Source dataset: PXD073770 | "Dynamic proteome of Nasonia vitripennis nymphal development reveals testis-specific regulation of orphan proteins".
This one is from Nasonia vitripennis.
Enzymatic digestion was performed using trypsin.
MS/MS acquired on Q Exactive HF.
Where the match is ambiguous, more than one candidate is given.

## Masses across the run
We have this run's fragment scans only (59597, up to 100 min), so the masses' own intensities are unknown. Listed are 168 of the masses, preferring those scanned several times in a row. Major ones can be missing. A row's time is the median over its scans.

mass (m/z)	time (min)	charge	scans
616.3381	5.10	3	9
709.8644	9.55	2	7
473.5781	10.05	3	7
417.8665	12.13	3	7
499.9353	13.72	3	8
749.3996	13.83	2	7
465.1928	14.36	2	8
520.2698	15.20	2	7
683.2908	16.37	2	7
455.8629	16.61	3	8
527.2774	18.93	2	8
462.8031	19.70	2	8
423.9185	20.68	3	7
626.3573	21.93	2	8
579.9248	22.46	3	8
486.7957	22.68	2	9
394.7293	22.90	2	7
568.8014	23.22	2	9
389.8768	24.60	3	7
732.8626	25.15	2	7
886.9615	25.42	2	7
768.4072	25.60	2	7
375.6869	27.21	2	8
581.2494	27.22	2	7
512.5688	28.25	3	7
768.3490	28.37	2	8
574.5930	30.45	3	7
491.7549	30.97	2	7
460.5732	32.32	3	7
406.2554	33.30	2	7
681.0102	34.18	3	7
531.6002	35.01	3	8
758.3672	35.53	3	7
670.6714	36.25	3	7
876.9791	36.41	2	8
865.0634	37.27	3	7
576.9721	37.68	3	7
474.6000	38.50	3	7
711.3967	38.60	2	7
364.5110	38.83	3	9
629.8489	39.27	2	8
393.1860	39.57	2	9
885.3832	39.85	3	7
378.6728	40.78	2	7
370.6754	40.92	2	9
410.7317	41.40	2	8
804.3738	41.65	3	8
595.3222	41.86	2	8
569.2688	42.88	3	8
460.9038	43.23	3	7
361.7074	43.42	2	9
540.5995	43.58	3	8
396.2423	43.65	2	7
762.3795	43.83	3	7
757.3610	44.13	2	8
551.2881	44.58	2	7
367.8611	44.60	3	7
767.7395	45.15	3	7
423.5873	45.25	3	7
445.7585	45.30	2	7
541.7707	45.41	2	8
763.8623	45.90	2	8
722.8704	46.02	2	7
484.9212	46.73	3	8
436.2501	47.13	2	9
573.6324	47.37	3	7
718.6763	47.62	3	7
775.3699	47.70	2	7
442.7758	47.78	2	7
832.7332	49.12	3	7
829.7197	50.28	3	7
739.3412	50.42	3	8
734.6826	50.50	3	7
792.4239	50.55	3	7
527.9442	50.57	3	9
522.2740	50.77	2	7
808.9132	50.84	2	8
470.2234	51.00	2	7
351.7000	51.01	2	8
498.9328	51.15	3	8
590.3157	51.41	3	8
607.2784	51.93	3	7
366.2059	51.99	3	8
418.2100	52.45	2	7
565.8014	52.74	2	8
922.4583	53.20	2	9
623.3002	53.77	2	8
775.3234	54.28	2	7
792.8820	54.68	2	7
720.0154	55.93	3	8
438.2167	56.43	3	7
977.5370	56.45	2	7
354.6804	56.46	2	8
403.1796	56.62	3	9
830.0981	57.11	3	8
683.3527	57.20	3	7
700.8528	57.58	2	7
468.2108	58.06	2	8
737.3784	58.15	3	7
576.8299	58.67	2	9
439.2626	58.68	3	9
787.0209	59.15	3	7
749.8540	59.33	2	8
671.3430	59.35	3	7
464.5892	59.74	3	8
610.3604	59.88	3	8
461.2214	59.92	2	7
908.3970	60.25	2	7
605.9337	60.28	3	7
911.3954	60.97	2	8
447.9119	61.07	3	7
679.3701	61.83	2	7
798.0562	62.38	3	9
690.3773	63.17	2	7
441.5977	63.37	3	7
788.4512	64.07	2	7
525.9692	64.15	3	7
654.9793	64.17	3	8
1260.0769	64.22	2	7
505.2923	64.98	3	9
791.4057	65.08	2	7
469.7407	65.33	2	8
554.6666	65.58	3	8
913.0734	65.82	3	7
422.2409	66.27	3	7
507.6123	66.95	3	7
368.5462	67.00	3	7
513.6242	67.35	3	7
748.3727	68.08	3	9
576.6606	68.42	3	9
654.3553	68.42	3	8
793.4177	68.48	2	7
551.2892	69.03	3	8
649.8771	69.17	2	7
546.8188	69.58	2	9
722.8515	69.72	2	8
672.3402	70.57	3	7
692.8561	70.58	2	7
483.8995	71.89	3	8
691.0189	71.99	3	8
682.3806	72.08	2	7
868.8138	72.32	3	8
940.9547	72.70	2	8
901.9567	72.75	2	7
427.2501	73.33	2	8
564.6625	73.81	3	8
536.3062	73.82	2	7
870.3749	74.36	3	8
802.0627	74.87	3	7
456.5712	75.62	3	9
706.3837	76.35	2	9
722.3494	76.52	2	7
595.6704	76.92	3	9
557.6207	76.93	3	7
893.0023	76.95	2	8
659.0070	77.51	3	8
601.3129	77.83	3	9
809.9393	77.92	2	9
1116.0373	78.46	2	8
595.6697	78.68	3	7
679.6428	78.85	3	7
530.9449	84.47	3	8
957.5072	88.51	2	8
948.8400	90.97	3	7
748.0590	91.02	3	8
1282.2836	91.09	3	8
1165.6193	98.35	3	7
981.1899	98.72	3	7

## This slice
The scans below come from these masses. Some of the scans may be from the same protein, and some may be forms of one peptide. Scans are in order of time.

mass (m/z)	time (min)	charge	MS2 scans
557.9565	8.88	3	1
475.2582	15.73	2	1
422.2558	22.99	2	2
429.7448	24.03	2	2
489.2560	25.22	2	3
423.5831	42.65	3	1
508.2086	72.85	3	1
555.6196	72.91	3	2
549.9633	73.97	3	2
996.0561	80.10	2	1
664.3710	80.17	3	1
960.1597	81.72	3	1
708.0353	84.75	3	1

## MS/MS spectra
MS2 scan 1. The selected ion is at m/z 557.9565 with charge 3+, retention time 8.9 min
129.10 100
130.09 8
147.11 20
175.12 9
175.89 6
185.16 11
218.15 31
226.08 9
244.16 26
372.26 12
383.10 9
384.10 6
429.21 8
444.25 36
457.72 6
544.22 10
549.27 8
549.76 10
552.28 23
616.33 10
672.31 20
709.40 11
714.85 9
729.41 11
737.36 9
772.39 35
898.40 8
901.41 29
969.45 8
Best candidate: KANDQEEKLEDKPK (confidence 99%)
Source protein: Pre-mRNA-splicing factor SLU7 (100114581, A0A7M7G4W6)
Peak annotations:
129.10,y1-H2O
772.39,y13(2+)
244.16,y2
552.28,precursor-NH3(3+)
147.11,y1
372.26,y3
729.41,y6
616.33,y5
714.85,b12(2+)
130.09,y1-NH3
429.21,b4

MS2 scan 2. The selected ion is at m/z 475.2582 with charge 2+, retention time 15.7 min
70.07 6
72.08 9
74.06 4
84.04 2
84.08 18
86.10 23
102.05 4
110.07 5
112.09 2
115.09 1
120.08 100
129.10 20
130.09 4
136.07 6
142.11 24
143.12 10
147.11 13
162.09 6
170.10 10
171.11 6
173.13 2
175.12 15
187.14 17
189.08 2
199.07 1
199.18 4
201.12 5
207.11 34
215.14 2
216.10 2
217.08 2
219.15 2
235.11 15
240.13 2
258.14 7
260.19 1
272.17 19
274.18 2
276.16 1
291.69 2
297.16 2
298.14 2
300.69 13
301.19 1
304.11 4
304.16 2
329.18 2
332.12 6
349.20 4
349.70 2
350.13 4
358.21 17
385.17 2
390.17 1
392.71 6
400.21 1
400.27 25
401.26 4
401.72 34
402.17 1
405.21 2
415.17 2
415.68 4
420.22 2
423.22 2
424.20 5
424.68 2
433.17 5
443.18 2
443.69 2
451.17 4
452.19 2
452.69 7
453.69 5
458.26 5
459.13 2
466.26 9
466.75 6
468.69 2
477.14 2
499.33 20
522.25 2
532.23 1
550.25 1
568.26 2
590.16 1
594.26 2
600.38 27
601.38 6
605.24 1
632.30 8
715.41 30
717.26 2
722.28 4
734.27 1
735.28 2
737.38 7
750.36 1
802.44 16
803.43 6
Best candidate: FSDTVKPR (confidence 99%)
Source protein: Tyrosinase copper-binding domain-containing protein (100116823, A0A7M6UVN2)
Peak annotations:
120.08,imm F
207.11,a2
401.72,y7(2+)
715.41,y6
600.38,y5
400.27,y3
499.33,y4
272.17,y2
84.08,imm K-NH3
358.21,y6(2+)
802.44,y7
235.11,b2
175.12,y1
300.69,y5(2+)
466.26,precursor-H2O(2+)
72.08,imm V
392.71,y7-H2O(2+)
70.07,imm P
332.12,b3-H2O
433.17,b4-H2O
201.12,int(TV)
304.11,int(SDT)
74.06,imm T
349.20,y6-H2O(2+)
350.13,b3
522.25,a5
112.09,imm R-NH3
349.70,y6-NH3(2+)
173.13,int(TV-CO)
291.69,y5-H2O(2+)
550.25,b5

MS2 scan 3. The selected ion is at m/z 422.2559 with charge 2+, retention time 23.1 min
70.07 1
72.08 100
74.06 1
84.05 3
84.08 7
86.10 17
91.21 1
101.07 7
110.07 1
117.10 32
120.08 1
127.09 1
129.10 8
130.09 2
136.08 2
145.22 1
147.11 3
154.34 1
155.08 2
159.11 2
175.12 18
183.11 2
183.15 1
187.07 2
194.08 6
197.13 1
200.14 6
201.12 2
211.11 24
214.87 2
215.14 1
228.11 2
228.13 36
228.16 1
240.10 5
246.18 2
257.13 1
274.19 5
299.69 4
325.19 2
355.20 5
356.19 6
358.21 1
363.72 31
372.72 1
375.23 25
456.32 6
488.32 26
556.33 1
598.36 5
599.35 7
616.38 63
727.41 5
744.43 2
Best candidate: VQQITVR (confidence 99%)
Source protein: Tyrosinase copper-binding domain-containing protein (100116823, A0A7M6UVN2)
Peak annotations:
72.08,imm V
616.38,y5
228.13,b2
363.72,y6-H2O(2+)
488.32,y4
375.23,y3
211.11,b2-NH3
175.12,y1
86.10,imm L/I
101.07,imm Q
599.35,y5-NH3
356.19,b3
200.14,a2
274.19,y2
598.36,y5-H2O
727.41,y6-NH3
299.69,y5-H2O(2+)
84.05,imm Q-NH3
744.43,y6
201.12,int(TV)
183.11,int(TV-H2O)
197.13,int(IT-H2O)
215.14,int(IT)
74.06,imm T
372.72,y6(2+)
358.21,y3-NH3
257.13,int(QQ)

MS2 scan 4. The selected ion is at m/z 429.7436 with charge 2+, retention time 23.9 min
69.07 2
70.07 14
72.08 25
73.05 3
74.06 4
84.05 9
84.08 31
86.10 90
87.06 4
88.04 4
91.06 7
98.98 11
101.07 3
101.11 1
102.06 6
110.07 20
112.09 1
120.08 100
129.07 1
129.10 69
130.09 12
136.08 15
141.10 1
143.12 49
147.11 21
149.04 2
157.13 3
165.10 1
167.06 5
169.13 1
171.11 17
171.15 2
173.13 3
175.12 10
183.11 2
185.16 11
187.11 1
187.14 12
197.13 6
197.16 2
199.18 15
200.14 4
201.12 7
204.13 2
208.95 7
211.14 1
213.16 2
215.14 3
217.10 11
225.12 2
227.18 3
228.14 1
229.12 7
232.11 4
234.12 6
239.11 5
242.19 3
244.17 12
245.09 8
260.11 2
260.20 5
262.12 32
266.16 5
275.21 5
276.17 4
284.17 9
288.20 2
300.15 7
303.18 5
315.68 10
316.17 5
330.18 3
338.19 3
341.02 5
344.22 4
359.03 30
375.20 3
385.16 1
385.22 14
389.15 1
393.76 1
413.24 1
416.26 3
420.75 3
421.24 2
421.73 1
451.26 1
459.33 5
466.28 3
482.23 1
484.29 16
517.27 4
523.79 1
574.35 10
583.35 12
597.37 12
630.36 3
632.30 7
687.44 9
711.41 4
Best candidate: FNIVTHK (confidence 99%)
Source protein: EndoU domain-containing protein (A0A7M7G8R8)
Peak annotations:
120.08,imm F
86.10,imm L/I
129.10,y1-H2O
262.12,b2
84.08,imm K-NH3
72.08,imm V
147.11,y1
110.07,imm H
484.29,y4
385.22,y3
597.37,y5
130.09,y1-NH3
185.16,int(IV-CO)
284.17,y2
245.09,b2-NH3
201.12,int(VT)
234.12,a2
239.11,int(TH)
266.16,y2-H2O
74.06,imm T
87.06,imm N
711.41,y6
466.28,y4-H2O
375.20,b3
173.13,int(VT-CO)
183.11,int(VT-H2O)
213.16,int(IV)
451.26,int(IVTH)
101.11,imm K
Further peaks fit a co-eluting peptide: AVIDAIKK (2+, m/z 429.28): b2 171.11, y2 275.21, y4 459.33, y5 574.35, b6 583.35, y6 687.44

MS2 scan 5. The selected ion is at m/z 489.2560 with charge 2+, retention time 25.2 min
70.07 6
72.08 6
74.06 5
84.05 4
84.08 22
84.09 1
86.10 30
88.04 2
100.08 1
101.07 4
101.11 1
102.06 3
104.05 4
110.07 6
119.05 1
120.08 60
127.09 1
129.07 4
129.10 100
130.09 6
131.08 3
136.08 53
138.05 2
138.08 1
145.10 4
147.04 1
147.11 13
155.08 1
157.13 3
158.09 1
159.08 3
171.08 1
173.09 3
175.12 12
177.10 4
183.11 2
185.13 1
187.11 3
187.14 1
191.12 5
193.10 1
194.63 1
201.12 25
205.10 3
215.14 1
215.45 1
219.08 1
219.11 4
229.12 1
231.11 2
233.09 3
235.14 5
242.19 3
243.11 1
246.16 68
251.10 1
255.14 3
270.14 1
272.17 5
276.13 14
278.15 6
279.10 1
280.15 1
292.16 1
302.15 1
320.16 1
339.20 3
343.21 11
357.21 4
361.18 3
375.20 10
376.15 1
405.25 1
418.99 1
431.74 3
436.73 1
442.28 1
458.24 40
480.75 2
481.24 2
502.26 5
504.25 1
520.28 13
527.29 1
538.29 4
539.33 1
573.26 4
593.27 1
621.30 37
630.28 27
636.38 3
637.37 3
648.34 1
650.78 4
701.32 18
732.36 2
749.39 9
Best candidate: DLKYPDAR (confidence 99%)
Source protein: Tyrosinase copper-binding domain-containing protein (100116823, A0A7M6UVN2)
Peak annotations:
246.16,y2
136.08,imm Y
458.24,y4
621.30,y5
86.10,imm L/I
201.12,a2
84.08,imm K-NH3
520.28,b4
175.12,y1
375.20,y6(2+)
749.39,y6
70.07,imm P
502.26,b4-H2O
357.21,b3
242.19,int(LK)
339.20,b3-H2O
431.74,y7(2+)
361.18,y3
732.36,b6
88.04,a1
101.11,imm K
292.16,int(KY)
405.25,int(LKY)
158.09,y1-NH3
376.15,int(YPD)
302.15,y5-H2O(2+)

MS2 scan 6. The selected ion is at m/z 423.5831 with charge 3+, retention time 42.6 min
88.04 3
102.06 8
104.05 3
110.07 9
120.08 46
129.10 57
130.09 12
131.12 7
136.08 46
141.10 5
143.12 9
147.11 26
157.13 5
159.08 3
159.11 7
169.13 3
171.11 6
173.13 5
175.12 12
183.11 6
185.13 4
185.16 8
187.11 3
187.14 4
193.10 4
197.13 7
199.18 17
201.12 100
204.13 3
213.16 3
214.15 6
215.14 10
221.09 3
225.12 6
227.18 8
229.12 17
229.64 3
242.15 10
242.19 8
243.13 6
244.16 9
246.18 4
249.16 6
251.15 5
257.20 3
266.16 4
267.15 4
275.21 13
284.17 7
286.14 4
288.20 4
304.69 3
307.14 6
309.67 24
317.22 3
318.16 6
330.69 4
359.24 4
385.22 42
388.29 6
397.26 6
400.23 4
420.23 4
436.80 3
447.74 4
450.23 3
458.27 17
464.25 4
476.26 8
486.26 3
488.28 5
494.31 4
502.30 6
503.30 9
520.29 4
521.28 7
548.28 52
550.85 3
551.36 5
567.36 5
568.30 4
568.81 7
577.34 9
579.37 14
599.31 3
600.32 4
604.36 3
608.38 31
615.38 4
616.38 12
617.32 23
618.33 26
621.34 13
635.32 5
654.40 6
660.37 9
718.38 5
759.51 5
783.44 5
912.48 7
Best candidate: RLDYLGYIKK (confidence 99%)
Source protein: EndoU domain-containing protein (A0A7M7G8R8)
Peak annotations:
129.10,y1-H2O
548.28,b4
136.08,imm Y
385.22,b3
608.38,y5
147.11,y1
275.21,y2
130.09,y1-NH3
388.29,y3
718.38,b6
520.29,a4
304.69,y5(2+)
257.20,y2-H2O
88.04,imm D

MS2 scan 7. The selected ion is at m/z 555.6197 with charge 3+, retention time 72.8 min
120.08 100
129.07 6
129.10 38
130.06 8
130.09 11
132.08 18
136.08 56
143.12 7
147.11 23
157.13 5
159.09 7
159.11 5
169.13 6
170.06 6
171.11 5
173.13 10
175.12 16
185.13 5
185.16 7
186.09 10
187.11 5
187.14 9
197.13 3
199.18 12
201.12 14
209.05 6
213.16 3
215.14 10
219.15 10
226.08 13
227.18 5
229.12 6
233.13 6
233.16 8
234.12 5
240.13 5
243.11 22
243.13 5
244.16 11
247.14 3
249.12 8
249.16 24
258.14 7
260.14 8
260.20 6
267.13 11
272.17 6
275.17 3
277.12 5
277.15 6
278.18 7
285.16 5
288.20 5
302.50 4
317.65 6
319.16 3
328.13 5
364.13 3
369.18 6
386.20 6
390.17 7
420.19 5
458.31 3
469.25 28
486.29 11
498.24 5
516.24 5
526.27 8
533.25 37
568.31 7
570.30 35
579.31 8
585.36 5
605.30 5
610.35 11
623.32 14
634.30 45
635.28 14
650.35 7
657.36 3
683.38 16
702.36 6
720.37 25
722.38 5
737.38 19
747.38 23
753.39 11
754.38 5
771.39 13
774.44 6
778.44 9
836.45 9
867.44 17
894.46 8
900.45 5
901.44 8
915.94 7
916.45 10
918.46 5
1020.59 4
Best candidate: QGVTSLANFITPNM[Oxidation]R (confidence 99%)
Source protein: Tyrosinase copper-binding domain-containing protein (100116823, A0A7M6UVN2)
Peak annotations:
120.08,imm F
634.30,y5
533.25,y4
570.30,y5-CH4SO
469.25,y4-CH4SO
747.38,y6
175.12,y1
683.38,y6-CH4SO
771.39,b8
267.13,y4(2+)
753.39,b8-H2O
186.09,b2
901.44,b9-NH3
568.31,b6-H2O
258.14,int(GVT)
317.65,y5(2+)
386.20,b4
369.18,b4-NH3
754.38,b8-NH3
240.13,int(GVT-H2O)
285.16,b3
900.45,b9-H2O
918.46,b9
657.36,b7

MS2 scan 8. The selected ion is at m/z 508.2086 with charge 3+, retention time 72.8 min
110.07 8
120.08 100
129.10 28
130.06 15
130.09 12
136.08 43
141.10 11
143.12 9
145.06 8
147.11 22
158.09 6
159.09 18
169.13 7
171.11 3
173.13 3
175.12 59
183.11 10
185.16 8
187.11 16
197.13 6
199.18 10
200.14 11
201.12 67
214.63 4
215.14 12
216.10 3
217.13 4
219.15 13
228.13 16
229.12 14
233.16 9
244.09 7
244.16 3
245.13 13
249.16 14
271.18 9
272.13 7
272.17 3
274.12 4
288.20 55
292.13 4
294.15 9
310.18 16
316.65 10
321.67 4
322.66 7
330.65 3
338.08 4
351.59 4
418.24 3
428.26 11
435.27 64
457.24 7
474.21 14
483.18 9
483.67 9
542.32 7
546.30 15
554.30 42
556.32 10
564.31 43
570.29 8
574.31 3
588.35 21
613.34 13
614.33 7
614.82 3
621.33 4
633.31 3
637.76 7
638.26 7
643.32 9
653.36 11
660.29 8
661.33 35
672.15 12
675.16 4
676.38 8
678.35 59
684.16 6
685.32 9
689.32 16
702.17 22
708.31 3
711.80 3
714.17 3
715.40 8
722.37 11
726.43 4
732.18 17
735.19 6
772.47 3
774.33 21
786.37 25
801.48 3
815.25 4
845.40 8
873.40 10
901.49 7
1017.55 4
Best candidate: unknown

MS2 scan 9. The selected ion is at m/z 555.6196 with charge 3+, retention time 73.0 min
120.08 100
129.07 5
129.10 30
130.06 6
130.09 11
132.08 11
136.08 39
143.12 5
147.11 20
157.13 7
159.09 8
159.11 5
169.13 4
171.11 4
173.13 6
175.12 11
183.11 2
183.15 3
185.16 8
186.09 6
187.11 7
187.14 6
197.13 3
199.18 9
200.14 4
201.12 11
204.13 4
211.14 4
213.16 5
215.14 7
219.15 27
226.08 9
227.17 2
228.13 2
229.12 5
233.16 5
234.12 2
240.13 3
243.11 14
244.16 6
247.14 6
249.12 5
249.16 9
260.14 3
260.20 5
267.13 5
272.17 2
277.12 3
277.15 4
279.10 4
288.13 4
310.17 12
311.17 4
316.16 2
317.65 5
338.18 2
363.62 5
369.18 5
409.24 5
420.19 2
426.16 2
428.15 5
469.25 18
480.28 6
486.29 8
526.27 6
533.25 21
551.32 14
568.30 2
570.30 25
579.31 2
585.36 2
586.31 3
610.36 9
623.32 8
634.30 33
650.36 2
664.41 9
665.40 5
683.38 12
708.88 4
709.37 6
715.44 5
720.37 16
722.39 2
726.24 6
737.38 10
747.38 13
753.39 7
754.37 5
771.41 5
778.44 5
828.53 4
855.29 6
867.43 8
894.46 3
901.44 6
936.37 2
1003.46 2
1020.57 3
Same precursor as scan 7 and at about the same time. Recurring here: that scan's b2, y1, y4, y4(2+), y5, y5(2+) and y6.
Best candidate: QGVTSLANFITPNM[Oxidation]R (confidence 99%)
Source protein: Tyrosinase copper-binding domain-containing protein (100116823, A0A7M6UVN2)
Peak annotations:
120.08,imm F
634.30,y5
570.30,y5-CH4SO
533.25,y4
469.25,y4-CH4SO
747.38,y6
683.38,y6-CH4SO
175.12,y1
753.39,b8-H2O
186.09,b2
901.44,b9-NH3
369.18,b4-NH3
754.37,b8-NH3
317.65,y5(2+)
267.13,y4(2+)
586.31,b6
568.30,b6-H2O

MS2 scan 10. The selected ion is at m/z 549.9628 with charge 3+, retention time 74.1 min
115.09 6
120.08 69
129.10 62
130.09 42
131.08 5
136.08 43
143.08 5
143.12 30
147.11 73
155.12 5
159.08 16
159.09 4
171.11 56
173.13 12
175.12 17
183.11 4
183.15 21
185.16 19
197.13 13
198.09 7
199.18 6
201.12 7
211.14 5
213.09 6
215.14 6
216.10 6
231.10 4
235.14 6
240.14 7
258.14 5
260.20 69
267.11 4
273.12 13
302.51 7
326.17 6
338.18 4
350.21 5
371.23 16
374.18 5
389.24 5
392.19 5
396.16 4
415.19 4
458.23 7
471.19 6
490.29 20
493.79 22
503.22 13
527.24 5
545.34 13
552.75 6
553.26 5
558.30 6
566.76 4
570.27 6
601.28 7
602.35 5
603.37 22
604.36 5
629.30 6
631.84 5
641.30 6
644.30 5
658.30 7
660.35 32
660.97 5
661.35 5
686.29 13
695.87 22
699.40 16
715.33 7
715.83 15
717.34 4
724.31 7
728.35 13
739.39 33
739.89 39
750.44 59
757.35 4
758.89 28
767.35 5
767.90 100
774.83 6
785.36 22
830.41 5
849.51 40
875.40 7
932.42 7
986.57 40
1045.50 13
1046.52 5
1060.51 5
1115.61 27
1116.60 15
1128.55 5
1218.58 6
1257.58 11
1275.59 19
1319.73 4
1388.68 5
Best candidate: IGSAGFEHVFLTELK (confidence 99%)
Source protein: EndoU domain-containing protein (A0A7M7G8R8)
Peak annotations:
767.90,y14(2+)
147.11,y1
120.08,imm F
260.20,y2
129.10,y1-H2O
750.44,y6
171.11,b2
130.09,y1-NH3
986.57,y8
849.51,y7
739.89,y13(2+) 13C
739.39,y13(2+)
660.35,y11(2+)
143.12,a2
758.89,y14-H2O(2+)
1115.61,y9
603.37,y5
493.79,y8(2+)
695.87,y12(2+)
490.29,y4
159.08,int(SA)
371.23,y3-H2O
273.12,int(GSAG)
197.13,int(LT-H2O)
1045.50,b10
198.09,int(GSA-H2O)
240.14,b3-H2O
213.09,int(TE-H2O)
216.10,int(GSA)
215.14,int(LT)
631.84,y10(2+)
1388.68,b13
258.14,b3
131.08,int(SA-CO)
389.24,y3
644.30,b7-H2O
267.11,int(EH)
231.10,int(TE)

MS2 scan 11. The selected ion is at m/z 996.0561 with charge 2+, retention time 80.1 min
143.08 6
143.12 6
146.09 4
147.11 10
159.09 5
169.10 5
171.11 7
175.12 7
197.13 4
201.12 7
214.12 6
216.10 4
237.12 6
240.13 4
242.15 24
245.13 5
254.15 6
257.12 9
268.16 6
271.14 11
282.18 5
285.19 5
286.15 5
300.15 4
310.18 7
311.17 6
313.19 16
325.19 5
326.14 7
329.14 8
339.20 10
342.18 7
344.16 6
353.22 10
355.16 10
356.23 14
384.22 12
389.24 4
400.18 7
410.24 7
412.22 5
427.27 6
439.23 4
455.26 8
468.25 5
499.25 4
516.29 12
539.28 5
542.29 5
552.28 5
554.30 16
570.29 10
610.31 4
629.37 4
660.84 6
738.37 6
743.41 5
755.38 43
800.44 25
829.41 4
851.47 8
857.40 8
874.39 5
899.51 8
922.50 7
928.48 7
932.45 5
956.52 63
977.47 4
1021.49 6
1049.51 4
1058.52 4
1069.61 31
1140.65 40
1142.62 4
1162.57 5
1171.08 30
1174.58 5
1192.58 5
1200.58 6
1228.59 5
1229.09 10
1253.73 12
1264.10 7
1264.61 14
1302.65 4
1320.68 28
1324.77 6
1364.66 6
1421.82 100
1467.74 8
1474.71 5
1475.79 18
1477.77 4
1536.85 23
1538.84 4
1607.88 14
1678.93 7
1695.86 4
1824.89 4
Best candidate: GIAAAADPALAIGVGNIGGNIR (confidence 99%)
Source protein: EndoU domain-containing protein (A0A7M7G8R8)
Peak annotations:
1421.82,y15
956.52,y10
1140.65,y12
1069.61,y11
800.44,y8
242.15,b3
1536.85,y16
313.19,b4
356.23,a5
1607.88,y17
1253.73,y13
384.22,b5
516.29,y5
271.14,int(VGN)
570.29,b7
353.22,int(PALA)
355.16,int(AADP)
455.26,b6
899.51,y9
851.47,b10
329.14,int(AAAD)
342.18,int(GNIG)
175.12,y1
171.11,b2
1678.93,y18
922.50,b11
427.27,a6
143.12,a2
738.37,b9
1324.77,y14
214.12,int(AAA)
143.08,int(AA)
282.18,int(PAL)
285.19,a4
743.41,y7
552.28,b7-H2O
169.10,int(PA)
629.37,y6

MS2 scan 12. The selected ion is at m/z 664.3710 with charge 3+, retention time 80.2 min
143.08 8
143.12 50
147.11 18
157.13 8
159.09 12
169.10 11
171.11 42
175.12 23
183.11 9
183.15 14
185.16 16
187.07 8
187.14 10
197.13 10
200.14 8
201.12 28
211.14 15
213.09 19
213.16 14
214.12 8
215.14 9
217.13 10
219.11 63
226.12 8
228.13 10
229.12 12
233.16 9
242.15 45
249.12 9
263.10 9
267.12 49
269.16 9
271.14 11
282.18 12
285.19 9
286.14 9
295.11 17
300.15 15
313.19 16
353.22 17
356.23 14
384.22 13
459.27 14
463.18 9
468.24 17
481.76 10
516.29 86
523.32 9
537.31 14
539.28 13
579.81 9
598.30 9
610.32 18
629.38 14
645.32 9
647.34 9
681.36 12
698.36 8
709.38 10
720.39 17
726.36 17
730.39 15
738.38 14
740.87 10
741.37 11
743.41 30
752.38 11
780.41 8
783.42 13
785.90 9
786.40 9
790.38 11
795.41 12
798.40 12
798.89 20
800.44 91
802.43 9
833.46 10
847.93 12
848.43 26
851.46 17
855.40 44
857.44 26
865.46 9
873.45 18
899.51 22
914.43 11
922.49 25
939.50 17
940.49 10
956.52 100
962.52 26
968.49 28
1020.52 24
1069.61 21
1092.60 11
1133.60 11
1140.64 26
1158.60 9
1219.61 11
Same neutral mass as scan 11, at another charge and at about the same time. The peaks in common include that scan's y1, y5, y7, y8, y9, y10, y11 and y12.
Best candidate: GIAAAADPALAIGVGNIGGNIR (confidence 99%)
Source protein: EndoU domain-containing protein (A0A7M7G8R8)
Peak annotations:
956.52,y10
800.44,y8
516.29,y5
143.12,a2
242.15,b3
171.11,b2
743.41,y7
1140.64,y12
922.49,b11
175.12,y1
899.51,y9
1069.61,y11
353.22,int(PALA)
939.50,y10-NH3
851.46,b10
313.19,b4
356.23,a5
459.27,y4
738.38,b9
384.22,b5
783.42,y8-NH3
282.18,int(PAL)
271.14,int(VGN)
1092.60,b13
228.13,int(IGG)
285.19,a4
523.32,int(PALAIG)
214.12,int(AAA)

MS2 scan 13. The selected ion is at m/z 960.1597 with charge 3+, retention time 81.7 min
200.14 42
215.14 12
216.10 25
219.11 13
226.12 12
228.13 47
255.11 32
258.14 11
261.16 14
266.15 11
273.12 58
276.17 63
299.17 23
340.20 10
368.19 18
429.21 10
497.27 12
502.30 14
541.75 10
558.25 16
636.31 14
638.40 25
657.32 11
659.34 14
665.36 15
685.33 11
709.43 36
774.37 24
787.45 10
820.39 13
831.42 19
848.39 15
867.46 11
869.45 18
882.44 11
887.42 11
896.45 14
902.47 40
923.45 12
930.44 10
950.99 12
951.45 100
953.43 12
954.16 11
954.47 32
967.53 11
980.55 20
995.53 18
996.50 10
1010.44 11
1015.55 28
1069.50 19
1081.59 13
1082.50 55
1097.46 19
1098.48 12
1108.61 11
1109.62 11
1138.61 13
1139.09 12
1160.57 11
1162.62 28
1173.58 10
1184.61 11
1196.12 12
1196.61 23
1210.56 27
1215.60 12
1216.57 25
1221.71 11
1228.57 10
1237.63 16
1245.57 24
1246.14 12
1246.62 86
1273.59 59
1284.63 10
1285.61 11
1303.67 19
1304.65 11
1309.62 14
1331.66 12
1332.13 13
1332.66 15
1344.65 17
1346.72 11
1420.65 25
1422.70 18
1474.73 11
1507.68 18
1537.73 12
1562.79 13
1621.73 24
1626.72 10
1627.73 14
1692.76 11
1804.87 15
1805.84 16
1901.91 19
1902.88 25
Best candidate: GNTITDDDLEKLSEALFIKDVNNANK as its M+1 isotope (confidence 90%)
Source protein: EndoU domain-containing protein (A0A7M7G8R8)
Peak annotations:
1246.62,y22(2+)
273.12,b3
902.47,y8
255.11,b3-H2O
1162.62,y10
1015.55,y9
774.37,y7
368.19,b4-H2O
1237.63,y22-H2O(2+)
665.36,y12-NH3(2+)
659.34,y6
261.16,y2
1562.79,y14
1138.61,y20(2+)
1196.12,y21(2+)
923.45,b17-NH3(2+)
954.16,precursor-NH3(3+)
1346.72,y12
429.21,y4-NH3

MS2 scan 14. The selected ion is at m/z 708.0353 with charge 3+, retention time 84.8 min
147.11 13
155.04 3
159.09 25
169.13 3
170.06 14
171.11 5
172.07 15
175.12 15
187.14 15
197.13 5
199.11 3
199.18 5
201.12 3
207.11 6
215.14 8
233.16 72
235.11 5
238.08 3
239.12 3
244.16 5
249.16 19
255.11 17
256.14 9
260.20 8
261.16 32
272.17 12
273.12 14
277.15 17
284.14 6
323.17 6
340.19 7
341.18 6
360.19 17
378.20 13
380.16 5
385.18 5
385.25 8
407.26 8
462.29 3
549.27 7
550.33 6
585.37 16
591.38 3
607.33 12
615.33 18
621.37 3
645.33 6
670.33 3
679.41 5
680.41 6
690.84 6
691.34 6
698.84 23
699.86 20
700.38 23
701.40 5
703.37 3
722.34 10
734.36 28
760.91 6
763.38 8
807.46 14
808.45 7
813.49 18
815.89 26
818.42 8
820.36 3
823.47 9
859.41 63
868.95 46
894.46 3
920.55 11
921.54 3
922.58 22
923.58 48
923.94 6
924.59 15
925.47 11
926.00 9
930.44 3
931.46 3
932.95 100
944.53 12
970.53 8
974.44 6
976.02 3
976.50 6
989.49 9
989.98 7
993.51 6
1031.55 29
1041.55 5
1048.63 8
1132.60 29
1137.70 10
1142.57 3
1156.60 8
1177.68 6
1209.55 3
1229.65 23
Best candidate: GNTITDDDLEKLSEALFIK (confidence 99%)
Source protein: EndoU domain-containing protein (A0A7M7G8R8)
Peak annotations:
868.95,y15(2+)
255.11,b3-H2O
172.07,b2
273.12,b3
807.46,y7
147.11,y1
920.55,y8
925.47,y16(2+)
818.42,y14(2+)
1048.63,y9
407.26,y3
260.20,y2
760.91,y13(2+)
1177.68,y10
976.02,y17(2+)
591.38,y5
155.04,b2-NH3
Further peaks fit a co-eluting peptide: WPTSMLDSILPR (2+, m/z 708.37): y1 175.12, y2 272.17, b2 284.14, b3 385.18, y3 385.25, y5 585.37, y8 944.53, y9 1031.55, y10 1132.60, y11 1229.65

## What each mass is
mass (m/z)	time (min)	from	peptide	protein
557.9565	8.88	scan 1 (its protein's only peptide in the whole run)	KANDQEEKLEDKPK	Pre-mRNA-splicing factor SLU7 (A0A7M7G4W6) (rests on one peptide)
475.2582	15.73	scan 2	FSDTVKPR	Tyrosinase copper-binding domain-containing protein (A0A7M6UVN2)
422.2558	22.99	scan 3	VQQITVR	Tyrosinase copper-binding domain-containing protein (A0A7M6UVN2)
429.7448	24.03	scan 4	FNIVTHK	EndoU domain-containing protein (A0A7M7G8R8)
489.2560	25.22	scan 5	DLKYPDAR	Tyrosinase copper-binding domain-containing protein (A0A7M6UVN2)
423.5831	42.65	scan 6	RLDYLGYIKK	EndoU domain-containing protein (A0A7M7G8R8)
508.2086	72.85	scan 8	no label	-
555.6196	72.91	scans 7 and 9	QGVTSLANFITPNM[Oxidation]R	Tyrosinase copper-binding domain-containing protein (A0A7M6UVN2)
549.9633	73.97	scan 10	IGSAGFEHVFLTELK	EndoU domain-containing protein (A0A7M7G8R8)
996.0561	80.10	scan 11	GIAAAADPALAIGVGNIGGNIR	EndoU domain-containing protein (A0A7M7G8R8)
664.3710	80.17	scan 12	GIAAAADPALAIGVGNIGGNIR	EndoU domain-containing protein (A0A7M7G8R8)
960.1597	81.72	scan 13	GNTITDDDLEKLSEALFIKDVNNANK as its M+1 isotope	EndoU domain-containing protein (A0A7M7G8R8)
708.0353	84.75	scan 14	GNTITDDDLEKLSEALFIK	EndoU domain-containing protein (A0A7M7G8R8)

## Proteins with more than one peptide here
- Scans 2, 3, 5, 7 and 9: 4 peptides of Tyrosinase copper-binding domain-containing protein (100116823, A0A7M6UVN2). These scans cover residues 632-639 and 651-680 of its 691 residues.
- Scans 4, 6, 10, 11, 12, 13 and 14: 6 peptides of EndoU domain-containing protein (A0A7M7G8R8). These scans cover residues 75-96, 381-406, 522-536, 558-567 and 627-633 of its 649 residues.